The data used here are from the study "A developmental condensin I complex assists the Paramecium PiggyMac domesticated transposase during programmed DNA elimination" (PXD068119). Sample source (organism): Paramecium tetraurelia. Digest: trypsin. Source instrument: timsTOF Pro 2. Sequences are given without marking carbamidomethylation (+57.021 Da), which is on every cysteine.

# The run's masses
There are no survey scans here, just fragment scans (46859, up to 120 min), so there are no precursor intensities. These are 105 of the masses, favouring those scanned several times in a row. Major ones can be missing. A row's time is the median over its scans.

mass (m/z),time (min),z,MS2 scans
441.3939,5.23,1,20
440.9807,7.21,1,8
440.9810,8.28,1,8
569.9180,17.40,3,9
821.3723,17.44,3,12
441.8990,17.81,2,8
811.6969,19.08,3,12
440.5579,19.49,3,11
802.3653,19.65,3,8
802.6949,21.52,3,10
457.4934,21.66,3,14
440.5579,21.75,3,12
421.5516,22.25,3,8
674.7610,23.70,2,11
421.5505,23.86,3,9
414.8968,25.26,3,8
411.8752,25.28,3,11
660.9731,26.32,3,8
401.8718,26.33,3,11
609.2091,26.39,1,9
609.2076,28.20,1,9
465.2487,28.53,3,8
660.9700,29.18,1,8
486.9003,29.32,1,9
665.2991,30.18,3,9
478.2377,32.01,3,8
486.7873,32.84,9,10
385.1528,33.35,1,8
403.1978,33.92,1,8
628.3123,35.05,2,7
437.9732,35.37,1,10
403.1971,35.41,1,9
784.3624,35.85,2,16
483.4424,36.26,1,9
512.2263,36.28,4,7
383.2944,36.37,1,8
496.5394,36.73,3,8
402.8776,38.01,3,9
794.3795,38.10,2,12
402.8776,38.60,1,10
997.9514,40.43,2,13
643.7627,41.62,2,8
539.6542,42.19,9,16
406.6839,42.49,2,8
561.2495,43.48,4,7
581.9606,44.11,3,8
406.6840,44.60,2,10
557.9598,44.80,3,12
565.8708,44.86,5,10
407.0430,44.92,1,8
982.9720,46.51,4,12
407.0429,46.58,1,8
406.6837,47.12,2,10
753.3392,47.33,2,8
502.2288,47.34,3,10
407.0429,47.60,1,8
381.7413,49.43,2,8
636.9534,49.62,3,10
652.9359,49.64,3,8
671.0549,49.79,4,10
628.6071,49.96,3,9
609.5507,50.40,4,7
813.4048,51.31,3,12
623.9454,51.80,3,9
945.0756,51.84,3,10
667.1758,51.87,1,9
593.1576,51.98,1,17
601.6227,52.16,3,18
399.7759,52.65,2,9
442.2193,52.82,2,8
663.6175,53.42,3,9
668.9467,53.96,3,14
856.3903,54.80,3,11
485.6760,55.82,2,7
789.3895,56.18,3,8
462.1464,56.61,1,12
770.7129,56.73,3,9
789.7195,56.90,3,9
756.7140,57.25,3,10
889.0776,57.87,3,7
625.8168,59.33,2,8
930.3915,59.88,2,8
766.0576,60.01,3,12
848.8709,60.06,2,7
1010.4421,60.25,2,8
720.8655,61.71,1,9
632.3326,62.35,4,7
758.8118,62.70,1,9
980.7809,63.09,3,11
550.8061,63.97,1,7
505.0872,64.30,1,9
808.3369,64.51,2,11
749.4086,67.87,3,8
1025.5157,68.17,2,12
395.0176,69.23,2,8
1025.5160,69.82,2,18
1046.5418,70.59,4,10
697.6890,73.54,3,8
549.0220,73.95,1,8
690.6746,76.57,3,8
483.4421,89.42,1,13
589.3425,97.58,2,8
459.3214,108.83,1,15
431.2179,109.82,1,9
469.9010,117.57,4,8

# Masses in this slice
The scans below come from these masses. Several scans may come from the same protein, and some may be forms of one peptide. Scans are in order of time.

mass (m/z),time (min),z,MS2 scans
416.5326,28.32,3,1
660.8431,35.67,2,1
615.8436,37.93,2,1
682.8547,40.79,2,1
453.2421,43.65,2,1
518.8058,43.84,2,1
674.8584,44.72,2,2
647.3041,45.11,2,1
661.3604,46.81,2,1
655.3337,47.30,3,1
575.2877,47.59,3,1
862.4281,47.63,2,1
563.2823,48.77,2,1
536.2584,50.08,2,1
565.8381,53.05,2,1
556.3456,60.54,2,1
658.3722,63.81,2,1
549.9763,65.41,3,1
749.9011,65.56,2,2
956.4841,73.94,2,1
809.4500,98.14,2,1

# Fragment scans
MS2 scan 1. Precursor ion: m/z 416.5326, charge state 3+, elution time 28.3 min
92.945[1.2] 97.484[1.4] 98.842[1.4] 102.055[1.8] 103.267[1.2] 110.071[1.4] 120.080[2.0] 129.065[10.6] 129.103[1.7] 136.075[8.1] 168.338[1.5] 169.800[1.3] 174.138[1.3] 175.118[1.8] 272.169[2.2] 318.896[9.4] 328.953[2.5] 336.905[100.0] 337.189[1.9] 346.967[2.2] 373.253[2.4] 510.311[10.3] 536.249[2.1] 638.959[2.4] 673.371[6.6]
Rank 1: ECDGIYHVVR (0.85)
Protein: Obg-like ATPase 1 (GSPATT00020565001, A0DV36)
Identified fragments: 175.118 (y1); 373.253 (y3); 510.311 (y4); 673.371 (y5); 337.189 (y5^2); 102.055 (a1); 110.071 (imm(H)); 136.075 (imm(Y))

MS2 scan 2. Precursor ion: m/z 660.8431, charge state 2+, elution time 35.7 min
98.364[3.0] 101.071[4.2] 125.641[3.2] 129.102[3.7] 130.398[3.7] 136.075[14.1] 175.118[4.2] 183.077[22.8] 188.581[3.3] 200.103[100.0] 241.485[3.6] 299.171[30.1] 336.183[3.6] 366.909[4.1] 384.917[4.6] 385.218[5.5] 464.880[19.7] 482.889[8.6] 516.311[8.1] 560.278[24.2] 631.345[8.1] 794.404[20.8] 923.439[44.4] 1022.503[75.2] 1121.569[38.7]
Rank 1: AQVVEYDLQQK (0.99)
Protein: inositol-3-phosphate synthase (GSPATT00034206001, A0C1R2)
Identified fragments: 516.311 (y4); 631.345 (y5); 794.404 (y6); 923.439 (y7); 1022.503 (y8); 1121.569 (y9); 200.103 (b2); 299.171 (b3); 129.102 (y1-H2O); 385.218 (y3-H2O); 183.077 (b2-NH3); 101.071 (imm(Q)); 136.075 (imm(Y))

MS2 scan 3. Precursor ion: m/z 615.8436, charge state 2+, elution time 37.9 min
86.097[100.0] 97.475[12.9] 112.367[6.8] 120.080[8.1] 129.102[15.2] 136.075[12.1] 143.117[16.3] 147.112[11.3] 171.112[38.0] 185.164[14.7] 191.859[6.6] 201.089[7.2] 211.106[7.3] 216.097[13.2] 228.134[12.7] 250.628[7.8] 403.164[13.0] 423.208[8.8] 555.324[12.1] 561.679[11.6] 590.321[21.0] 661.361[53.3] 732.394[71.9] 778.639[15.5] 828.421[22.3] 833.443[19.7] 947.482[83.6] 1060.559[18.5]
Rank 1: AVINTAAASSLGR (0.99)
Protein: Enoyl reductase (ER) domain-containing protein (GSPATT00031224001, A0BR28)
Identified fragments: 590.321 (y6); 661.361 (y7); 732.394 (y8); 833.443 (y9); 947.482 (y10); 1060.559 (y11); 171.112 (b2); 143.117 (a2); 216.097 (int(NT)); 228.134 (int(IN)); 86.097 (imm(L/I))

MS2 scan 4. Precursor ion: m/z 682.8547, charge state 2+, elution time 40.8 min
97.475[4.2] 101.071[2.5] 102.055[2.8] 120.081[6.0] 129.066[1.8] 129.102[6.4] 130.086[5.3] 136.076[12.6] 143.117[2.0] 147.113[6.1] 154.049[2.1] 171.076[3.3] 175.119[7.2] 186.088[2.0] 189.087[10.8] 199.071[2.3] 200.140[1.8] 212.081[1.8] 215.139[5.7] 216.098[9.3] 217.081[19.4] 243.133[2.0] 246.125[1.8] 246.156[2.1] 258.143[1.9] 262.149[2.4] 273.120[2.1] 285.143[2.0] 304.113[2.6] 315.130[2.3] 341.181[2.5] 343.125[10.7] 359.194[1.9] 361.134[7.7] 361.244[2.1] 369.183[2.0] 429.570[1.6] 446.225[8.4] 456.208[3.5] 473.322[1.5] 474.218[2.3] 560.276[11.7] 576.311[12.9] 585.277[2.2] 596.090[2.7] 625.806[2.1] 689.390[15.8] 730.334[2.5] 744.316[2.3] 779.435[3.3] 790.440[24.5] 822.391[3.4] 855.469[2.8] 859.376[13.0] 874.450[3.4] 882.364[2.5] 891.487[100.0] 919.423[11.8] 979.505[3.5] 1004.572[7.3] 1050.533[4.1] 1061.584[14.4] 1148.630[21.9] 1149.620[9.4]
Rank 1: SESGITTINSLSR (0.99)
Protein: inositol-3-phosphate synthase (GSPATT00034206001, A0C1R2)
Identified fragments: 175.119 (y1); 262.149 (y2); 576.311 (y5); 689.390 (y6); 790.440 (y7); 891.487 (y8); 1004.572 (y9); 1061.584 (y10); 1148.630 (y11); 217.081 (b2); 304.113 (b3); 361.134 (b4); 474.218 (b5); 199.071 (b2-H2O); 343.125 (b4-H2O); 456.208 (b5-H2O); 189.087 (a2); 446.225 (a5); 215.139 (int(IT)); 258.143 (int(SGI)); 359.194 (int(SGIT)); 102.055 (imm(E))

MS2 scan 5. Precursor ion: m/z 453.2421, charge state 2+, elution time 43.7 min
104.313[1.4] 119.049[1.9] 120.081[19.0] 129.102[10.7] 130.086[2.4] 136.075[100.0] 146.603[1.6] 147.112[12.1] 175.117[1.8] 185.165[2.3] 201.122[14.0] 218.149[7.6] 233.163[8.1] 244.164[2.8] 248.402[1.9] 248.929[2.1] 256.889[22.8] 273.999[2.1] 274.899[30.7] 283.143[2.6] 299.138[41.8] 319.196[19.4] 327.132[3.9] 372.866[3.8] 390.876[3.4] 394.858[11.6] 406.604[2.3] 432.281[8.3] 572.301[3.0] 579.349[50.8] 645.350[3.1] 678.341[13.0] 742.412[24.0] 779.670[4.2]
Rank 1: YYFITAK (0.99)
Protein: Obg-like ATPase 1 (GSPATT00020565001, A0DV36)
Identified fragments: 147.112 (y1); 218.149 (y2); 319.196 (y3); 432.281 (y4); 579.349 (y5); 742.412 (y6); 327.132 (b2); 129.102 (y1-H2O); 130.086 (y1-NH3); 201.122 (y2-NH3); 299.138 (a2); 120.081 (imm(F)); 136.075 (imm(Y))

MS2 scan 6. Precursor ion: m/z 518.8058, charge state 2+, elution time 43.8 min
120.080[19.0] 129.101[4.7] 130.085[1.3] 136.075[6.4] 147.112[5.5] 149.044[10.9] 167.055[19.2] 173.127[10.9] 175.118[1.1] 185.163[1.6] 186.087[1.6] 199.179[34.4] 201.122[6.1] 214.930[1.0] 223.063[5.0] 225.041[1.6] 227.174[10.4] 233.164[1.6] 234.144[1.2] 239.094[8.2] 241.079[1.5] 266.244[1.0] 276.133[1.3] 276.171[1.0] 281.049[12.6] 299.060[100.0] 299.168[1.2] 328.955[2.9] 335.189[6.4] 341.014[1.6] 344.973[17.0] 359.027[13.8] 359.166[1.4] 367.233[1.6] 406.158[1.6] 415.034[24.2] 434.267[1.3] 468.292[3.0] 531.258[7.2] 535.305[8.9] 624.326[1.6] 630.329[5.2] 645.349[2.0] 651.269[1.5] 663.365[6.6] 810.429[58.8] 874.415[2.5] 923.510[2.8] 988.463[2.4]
Rank 1: LIFQTVTSK (0.99)
Protein: AAA+ ATPase domain-containing protein (GSPATT00026102001, A0EEN9)
Identified fragments: 147.112 (y1); 234.144 (y2); 335.189 (y3); 434.267 (y4); 535.305 (y5); 663.365 (y6); 810.429 (y7); 923.510 (y8); 227.174 (b2); 129.101 (y1-H2O); 130.085 (y1-NH3); 645.349 (y6-H2O); 199.179 (a2); 120.080 (imm(F))

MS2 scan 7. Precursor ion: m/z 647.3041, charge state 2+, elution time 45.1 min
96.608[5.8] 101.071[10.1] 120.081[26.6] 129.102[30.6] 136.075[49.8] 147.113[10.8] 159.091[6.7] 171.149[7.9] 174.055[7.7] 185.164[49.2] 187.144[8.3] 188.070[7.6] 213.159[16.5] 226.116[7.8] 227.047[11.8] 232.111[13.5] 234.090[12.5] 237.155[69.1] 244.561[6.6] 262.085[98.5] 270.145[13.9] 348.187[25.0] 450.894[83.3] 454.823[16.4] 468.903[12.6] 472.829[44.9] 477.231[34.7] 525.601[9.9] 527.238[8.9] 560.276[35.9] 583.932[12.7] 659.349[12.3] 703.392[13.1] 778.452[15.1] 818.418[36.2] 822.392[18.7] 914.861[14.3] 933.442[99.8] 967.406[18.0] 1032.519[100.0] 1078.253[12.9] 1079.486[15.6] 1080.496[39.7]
Rank 1: TCVDDILESNK (0.99)
Protein: inositol-3-phosphate synthase (GSPATT00034206001, A0C1R2)
Identified fragments: 147.113 (y1); 348.187 (y3); 477.231 (y4); 703.392 (y6); 818.418 (y7); 933.442 (y8); 1032.519 (y9); 262.085 (b2); 129.102 (y1-H2O); 234.090 (a2)

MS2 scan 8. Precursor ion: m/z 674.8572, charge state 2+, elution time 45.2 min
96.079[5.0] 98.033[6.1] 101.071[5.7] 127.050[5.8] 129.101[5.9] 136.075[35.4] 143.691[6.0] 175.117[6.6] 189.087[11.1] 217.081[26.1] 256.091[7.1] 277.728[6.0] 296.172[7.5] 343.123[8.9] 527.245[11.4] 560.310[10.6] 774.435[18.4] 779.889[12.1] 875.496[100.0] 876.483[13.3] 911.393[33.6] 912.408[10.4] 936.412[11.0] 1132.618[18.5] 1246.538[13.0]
Rank 1: SESGITTINALSR (0.90)
Protein: a variant or close relative of inositol-3-phosphate synthase (GSPATT00034206001, A0C1R2)
Identified fragments: 175.117 (y1); 560.310 (y5); 774.435 (y7); 875.496 (y8); 1132.618 (y11); 217.081 (b2); 343.123 (b4-H2O); 189.087 (a2)

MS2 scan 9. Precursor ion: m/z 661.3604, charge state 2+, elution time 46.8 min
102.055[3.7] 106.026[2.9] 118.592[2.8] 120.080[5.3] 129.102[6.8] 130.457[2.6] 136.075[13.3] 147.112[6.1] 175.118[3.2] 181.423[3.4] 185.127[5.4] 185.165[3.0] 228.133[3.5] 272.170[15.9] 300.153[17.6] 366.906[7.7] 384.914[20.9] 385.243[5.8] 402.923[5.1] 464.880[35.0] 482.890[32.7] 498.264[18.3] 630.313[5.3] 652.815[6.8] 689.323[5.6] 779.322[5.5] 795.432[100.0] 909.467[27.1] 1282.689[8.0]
Rank 1: LADLNPTVPEPR (0.99)
Protein: Uncharacterized protein (GSPATT00011228001, A0CXS9)
Identified fragments: 175.118 (y1); 272.170 (y2); 498.264 (y4); 795.432 (y7); 909.467 (y8); 185.127 (b2); 300.153 (b3); 228.133 (int(LN)); 102.055 (imm(E))

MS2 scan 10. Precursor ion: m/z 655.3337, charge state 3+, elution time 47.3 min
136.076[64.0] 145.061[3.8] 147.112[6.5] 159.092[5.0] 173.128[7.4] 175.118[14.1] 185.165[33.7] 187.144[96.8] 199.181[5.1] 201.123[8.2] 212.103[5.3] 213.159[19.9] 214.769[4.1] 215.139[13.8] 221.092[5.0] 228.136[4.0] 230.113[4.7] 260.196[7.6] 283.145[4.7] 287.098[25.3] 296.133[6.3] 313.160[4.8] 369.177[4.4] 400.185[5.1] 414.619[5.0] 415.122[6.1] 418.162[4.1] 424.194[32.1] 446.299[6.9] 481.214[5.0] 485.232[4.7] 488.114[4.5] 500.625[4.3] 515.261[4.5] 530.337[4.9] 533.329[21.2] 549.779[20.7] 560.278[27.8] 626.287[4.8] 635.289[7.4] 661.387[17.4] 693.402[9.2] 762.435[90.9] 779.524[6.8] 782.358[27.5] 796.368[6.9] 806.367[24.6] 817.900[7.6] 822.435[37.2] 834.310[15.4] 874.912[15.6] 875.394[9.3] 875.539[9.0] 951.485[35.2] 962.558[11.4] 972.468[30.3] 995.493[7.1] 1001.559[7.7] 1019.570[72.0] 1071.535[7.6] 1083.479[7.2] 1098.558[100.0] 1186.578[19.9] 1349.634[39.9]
Rank 1: GTHQPNFYGSLTQSSVIK (0.99)
Protein: inositol-3-phosphate synthase (GSPATT00034206001, A0C1R2)
Identified fragments: 147.112 (y1); 260.196 (y2); 446.299 (y4); 533.329 (y5); 661.387 (y6); 762.435 (y7); 962.558 (y9); 1019.570 (y10); 296.133 (b3); 424.194 (b4); 635.289 (b6); 782.358 (b7); 215.139 (y4-NH3^2); 1001.559 (y10-H2O); 136.076 (imm(Y))

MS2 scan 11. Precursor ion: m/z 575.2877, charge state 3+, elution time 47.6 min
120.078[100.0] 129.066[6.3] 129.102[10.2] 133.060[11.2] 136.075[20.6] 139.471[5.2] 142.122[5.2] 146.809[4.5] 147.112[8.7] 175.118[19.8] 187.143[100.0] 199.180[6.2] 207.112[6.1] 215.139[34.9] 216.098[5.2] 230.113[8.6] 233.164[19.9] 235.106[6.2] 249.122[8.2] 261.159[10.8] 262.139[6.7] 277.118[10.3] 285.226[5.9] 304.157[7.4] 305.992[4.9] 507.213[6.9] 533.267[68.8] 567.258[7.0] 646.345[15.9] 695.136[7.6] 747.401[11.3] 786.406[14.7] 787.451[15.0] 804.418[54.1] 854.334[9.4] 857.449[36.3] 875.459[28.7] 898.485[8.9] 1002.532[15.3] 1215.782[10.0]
Rank 1: TIFEETQAGTITQER (0.99)
Protein: Obg-like ATPase 1 (GSPATT00020565001, A0DV36)
Identified fragments: 175.118 (y1); 304.157 (y2); 533.267 (y4); 646.345 (y5); 747.401 (y6); 804.418 (y7); 875.459 (y8); 215.139 (b2); 786.406 (y7-H2O); 857.449 (y8-H2O); 187.143 (a2); 129.066 (int(AG)); 230.113 (int(TQ)); 233.164 (int(IF-CO)); 249.122 (int(FE-CO)); 261.159 (int(IF)); 277.118 (int(FE)); 120.078 (imm(F))

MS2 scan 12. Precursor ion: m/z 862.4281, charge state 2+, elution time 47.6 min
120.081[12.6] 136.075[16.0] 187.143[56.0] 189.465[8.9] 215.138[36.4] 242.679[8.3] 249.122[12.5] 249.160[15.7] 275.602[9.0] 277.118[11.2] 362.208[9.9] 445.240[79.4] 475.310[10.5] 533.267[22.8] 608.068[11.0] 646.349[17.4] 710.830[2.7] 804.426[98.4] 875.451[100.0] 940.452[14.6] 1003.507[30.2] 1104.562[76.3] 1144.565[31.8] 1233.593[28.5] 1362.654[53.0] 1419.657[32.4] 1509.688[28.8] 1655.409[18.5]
The same neutral mass as scan 11, at another charge and at about the same time. Shared peaks include that scan's b2, y4, y5, y7 and y8.
Rank 1: TIFEETQAGTITQER (0.99)
Protein: Obg-like ATPase 1 (GSPATT00020565001, A0DV36)
Identified fragments: 533.267 (y4); 646.349 (y5); 804.426 (y7); 875.451 (y8); 1003.507 (y9); 1104.562 (y10); 1233.593 (y11); 1362.654 (y12); 1509.688 (y13); 215.138 (b2); 362.208 (b3); 187.143 (a2); 249.122 (int(FE-CO)); 277.118 (int(FE)); 120.081 (imm(F))

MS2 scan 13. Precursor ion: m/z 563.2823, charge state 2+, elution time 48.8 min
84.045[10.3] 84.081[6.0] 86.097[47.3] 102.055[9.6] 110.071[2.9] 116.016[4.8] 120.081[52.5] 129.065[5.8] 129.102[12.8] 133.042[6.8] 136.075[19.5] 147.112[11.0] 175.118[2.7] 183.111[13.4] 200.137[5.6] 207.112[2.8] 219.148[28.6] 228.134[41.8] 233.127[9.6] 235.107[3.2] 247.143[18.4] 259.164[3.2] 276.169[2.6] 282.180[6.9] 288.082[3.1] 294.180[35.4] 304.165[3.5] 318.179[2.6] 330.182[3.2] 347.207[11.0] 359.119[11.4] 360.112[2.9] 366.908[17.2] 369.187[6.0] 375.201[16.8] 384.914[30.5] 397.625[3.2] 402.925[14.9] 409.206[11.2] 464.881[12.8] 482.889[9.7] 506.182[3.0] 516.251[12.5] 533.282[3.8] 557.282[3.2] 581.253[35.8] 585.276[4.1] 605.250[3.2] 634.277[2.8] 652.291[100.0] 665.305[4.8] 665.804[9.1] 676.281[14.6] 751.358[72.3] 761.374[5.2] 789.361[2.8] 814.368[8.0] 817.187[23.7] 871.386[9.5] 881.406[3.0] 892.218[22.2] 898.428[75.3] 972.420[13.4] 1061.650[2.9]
Rank 1: AGVFVAGDDFK (0.99)
Protein: inositol-3-phosphate synthase (GSPATT00034206001, A0C1R2)
Identified fragments: 147.112 (y1); 294.180 (y2); 409.206 (y3); 581.253 (y5); 652.291 (y6); 751.358 (y7); 898.428 (y8); 129.065 (b2); 228.134 (b3); 375.201 (b4); 129.102 (y1-H2O); 276.169 (y2-H2O); 634.277 (y6-H2O); 881.406 (y8-NH3); 814.368 (b9-H2O); 200.137 (a3); 347.207 (a4); 219.148 (int(VF-CO)); 247.143 (int(VF)); 288.082 (int(GDD)); 304.165 (int(GVF)); 318.179 (int(FVA)); 359.119 (int(AGDD)); 84.081 (imm(K-NH3)); 120.081 (imm(F))

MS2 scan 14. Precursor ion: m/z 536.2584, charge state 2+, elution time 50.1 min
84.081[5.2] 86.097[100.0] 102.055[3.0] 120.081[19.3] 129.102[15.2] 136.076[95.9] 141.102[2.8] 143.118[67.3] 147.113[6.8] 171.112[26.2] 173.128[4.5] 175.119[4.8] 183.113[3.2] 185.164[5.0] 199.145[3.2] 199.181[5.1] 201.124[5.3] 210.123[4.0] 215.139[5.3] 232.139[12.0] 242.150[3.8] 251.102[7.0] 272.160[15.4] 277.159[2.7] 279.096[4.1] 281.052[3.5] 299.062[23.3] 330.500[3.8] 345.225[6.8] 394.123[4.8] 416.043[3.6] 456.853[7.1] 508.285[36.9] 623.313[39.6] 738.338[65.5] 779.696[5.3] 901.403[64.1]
Rank 1: GLYDDYIGR (0.99)
Protein: Uncharacterized protein (GSPATT00027110001, A0EHJ5)
Identified fragments: 175.119 (y1); 232.139 (y2); 345.225 (y3); 508.285 (y4); 623.313 (y5); 738.338 (y6); 901.403 (y7); 171.112 (b2); 143.118 (a2); 251.102 (int(YD-CO)); 279.096 (int(YD)); 394.123 (int(YDD)); 86.097 (imm(L/I)); 136.076 (imm(Y))

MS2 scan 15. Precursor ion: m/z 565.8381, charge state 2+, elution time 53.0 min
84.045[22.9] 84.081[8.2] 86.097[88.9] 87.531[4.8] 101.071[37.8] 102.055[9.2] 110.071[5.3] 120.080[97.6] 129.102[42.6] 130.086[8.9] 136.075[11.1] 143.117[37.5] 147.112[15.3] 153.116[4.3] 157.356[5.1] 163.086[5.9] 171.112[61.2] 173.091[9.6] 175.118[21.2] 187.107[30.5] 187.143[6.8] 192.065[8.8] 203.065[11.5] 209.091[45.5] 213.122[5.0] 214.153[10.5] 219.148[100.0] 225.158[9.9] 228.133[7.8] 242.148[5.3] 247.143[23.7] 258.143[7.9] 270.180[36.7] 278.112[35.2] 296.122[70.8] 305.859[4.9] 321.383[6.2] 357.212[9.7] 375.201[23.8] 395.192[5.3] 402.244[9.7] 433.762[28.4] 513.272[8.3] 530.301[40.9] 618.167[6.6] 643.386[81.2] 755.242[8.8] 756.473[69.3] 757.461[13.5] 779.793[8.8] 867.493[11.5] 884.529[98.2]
Rank 1: FVQIIQNIR (0.99)
Protein: Aminotransferase class V domain-containing protein (GSPATT00034177001, A0C1N3)
Identified fragments: 175.118 (y1); 402.244 (y3); 530.301 (y4); 643.386 (y5); 756.473 (y6); 884.529 (y7); 247.143 (b2); 375.201 (b3); 513.272 (y4-NH3); 867.493 (y7-NH3); 219.148 (a2); 214.153 (int(QI-CO)); 228.133 (int(VQ)); 242.148 (int(QI)); 84.045 (imm(Q-NH3)); 86.097 (imm(L/I)); 101.071 (imm(Q)); 120.080 (imm(F))

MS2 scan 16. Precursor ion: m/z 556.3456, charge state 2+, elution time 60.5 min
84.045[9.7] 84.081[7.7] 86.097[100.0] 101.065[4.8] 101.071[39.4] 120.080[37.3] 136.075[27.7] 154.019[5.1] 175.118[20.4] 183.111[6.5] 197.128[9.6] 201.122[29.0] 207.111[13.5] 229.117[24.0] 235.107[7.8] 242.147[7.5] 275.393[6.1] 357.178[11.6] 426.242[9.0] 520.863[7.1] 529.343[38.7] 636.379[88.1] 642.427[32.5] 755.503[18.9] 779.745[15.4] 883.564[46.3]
Rank 1: VEQLLLQLR (0.99)
Protein: Trichocyst matrix protein (GSPATT00005948001, A0BZX9)
Identified fragments: 175.118 (y1); 529.343 (y4); 642.427 (y5); 755.503 (y6); 883.564 (y7); 229.117 (b2); 357.178 (b3); 201.122 (a2); 242.147 (int(QL)); 84.045 (imm(E-H2O)); 86.097 (imm(L/I)); 101.071 (imm(Q))

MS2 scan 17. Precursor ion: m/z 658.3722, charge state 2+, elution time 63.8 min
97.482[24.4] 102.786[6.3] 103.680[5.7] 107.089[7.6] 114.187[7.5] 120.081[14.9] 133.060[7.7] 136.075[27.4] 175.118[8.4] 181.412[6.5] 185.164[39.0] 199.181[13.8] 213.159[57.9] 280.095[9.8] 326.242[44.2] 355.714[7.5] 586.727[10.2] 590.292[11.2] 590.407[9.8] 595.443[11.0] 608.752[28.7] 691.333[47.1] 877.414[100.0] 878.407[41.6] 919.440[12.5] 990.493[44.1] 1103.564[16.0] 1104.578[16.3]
Rank 1: VILLWTANTER (0.99)
Protein: inositol-3-phosphate synthase (GSPATT00034206001, A0C1R2)
Identified fragments: 175.118 (y1); 590.292 (y5); 691.333 (y6); 877.414 (y7); 990.493 (y8); 1103.564 (y9); 213.159 (b2); 326.242 (b3); 185.164 (a2)

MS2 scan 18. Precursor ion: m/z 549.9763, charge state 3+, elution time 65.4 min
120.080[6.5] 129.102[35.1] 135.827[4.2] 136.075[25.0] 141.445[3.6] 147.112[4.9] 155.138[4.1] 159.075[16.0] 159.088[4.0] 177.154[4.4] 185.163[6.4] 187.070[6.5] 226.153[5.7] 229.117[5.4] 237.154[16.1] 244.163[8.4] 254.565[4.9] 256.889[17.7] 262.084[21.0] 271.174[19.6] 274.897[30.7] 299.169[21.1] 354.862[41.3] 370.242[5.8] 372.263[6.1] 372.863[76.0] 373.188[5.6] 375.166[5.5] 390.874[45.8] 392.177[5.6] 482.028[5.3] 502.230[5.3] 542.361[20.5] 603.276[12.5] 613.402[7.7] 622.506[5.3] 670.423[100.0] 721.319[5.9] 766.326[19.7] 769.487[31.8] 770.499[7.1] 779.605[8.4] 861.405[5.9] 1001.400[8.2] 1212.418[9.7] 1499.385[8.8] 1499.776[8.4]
Rank 1: TCLVEYLVGAGIKPK (0.99)
Protein: inositol-3-phosphate synthase (GSPATT00034206001, A0C1R2)
Identified fragments: 147.112 (y1); 244.163 (y2); 372.263 (y3); 542.361 (y5); 613.402 (y6); 670.423 (y7); 769.487 (y8); 262.084 (b2); 375.166 (b3); 603.276 (b5); 129.102 (y1-H2O); 226.153 (y2-H2O); 861.405 (b7-H2O); 299.169 (int(GAGI)); 370.242 (int(AGIK)); 373.188 (int(CLV)); 392.177 (int(VEY)); 502.230 (int(CLVE)); 136.075 (imm(Y))

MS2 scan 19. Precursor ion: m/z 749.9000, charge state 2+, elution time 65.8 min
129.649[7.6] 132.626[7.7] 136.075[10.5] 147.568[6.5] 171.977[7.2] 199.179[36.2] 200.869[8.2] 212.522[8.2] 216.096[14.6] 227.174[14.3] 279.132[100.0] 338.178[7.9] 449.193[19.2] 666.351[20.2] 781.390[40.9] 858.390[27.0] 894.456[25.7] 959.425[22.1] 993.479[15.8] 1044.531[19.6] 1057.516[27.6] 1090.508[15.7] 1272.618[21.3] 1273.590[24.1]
Rank 1: LITNYLDQSLYR (0.99)
Protein: Aldehyde dehydrogenase (GSPATT00012439001, A0D1J8)
Identified fragments: 338.178 (y2); 666.351 (y5); 781.390 (y6); 894.456 (y7); 1057.516 (y8); 1272.618 (y10); 227.174 (b2); 199.179 (a2); 216.096 (int(TN)); 136.075 (imm(Y))

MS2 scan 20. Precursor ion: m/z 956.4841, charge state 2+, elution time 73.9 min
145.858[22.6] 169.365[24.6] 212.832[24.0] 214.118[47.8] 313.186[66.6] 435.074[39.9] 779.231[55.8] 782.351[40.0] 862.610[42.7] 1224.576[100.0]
Rank 1: NVVYLVNLSQPDFM(+15.99)TR (0.90)
Protein: Obg-like ATPase 1 (GSPATT00020565001, A0DV36)
Identified fragments: 782.351 (y6); 1224.576 (y10); 214.118 (b2); 313.186 (b3)

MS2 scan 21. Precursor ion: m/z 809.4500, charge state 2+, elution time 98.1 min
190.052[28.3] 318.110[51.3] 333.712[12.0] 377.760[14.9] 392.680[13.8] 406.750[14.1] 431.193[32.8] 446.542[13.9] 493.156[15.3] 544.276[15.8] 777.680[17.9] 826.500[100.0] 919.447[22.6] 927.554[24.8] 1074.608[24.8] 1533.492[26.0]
Rank 1: (+42.01)-M(+15.99)QILFTPGPLLTTK (0.90)
Protein: Aminotransferase class V domain-containing protein (GSPATT00034177001, A0C1N3)
Identified fragments: 826.500 (y8); 927.554 (y9); 1074.608 (y10); 190.052 (b1); 318.110 (b2); 431.193 (b3); 544.276 (b4)

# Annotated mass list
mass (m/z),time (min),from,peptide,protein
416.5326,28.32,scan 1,ECDGIYHVVR,Obg-like ATPase 1 (A0DV36)
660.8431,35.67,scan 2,AQVVEYDLQQK,inositol-3-phosphate synthase (A0C1R2)
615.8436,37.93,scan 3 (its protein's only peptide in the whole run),AVINTAAASSLGR,Enoyl reductase (ER) domain-containing protein (A0BR28) (rests on one peptide)
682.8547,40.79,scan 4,SESGITTINSLSR,inositol-3-phosphate synthase (A0C1R2)
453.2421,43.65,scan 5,YYFITAK,Obg-like ATPase 1 (A0DV36)
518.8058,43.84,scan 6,LIFQTVTSK,AAA+ ATPase domain-containing protein (A0EEN9)
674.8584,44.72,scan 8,SESGITTINALSR,a variant or close relative of inositol-3-phosphate synthase (A0C1R2)
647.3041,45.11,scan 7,TCVDDILESNK,inositol-3-phosphate synthase (A0C1R2)
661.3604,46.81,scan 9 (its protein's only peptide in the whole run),LADLNPTVPEPR,Uncharacterized protein (A0CXS9) (rests on one peptide)
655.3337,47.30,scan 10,GTHQPNFYGSLTQSSVIK,inositol-3-phosphate synthase (A0C1R2)
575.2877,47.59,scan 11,TIFEETQAGTITQER,Obg-like ATPase 1 (A0DV36)
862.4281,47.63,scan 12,TIFEETQAGTITQER,Obg-like ATPase 1 (A0DV36)
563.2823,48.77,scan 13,AGVFVAGDDFK,inositol-3-phosphate synthase (A0C1R2)
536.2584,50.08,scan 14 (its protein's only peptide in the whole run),GLYDDYIGR,Uncharacterized protein (A0EHJ5) (rests on one peptide)
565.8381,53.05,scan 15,FVQIIQNIR,Aminotransferase class V domain-containing protein (A0C1N3)
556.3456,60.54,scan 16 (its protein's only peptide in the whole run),VEQLLLQLR,Trichocyst matrix protein (A0BZX9) (rests on one peptide)
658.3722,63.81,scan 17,VILLWTANTER,inositol-3-phosphate synthase (A0C1R2)
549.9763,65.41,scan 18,TCLVEYLVGAGIKPK,inositol-3-phosphate synthase (A0C1R2)
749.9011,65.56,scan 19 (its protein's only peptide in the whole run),LITNYLDQSLYR,Aldehyde dehydrogenase (A0D1J8) (rests on one peptide)
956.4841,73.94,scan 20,NVVYLVNLSQPDFM(+15.99)TR,Obg-like ATPase 1 (A0DV36)
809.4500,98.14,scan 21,(+42.01)-M(+15.99)QILFTPGPLLTTK,Aminotransferase class V domain-containing protein (A0C1N3)

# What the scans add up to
- Scans 1, 5, 11, 12 and 20: 4 peptides of Obg-like ATPase 1 (GSPATT00020565001, A0DV36). These scans cover residues 115-124, 214-236 and 266-280 of its 389 residues.
- Scans 2, 4, 7, 8, 10, 13, 17 and 18: 8 peptides of inositol-3-phosphate synthase (GSPATT00034206001, A0C1R2) or of its close relatives.
- Scans 15 and 21: 2 peptides of Aminotransferase class V domain-containing protein (GSPATT00034177001, A0C1N3). These scans cover residues 1-14 and 31-39 of its 387 residues.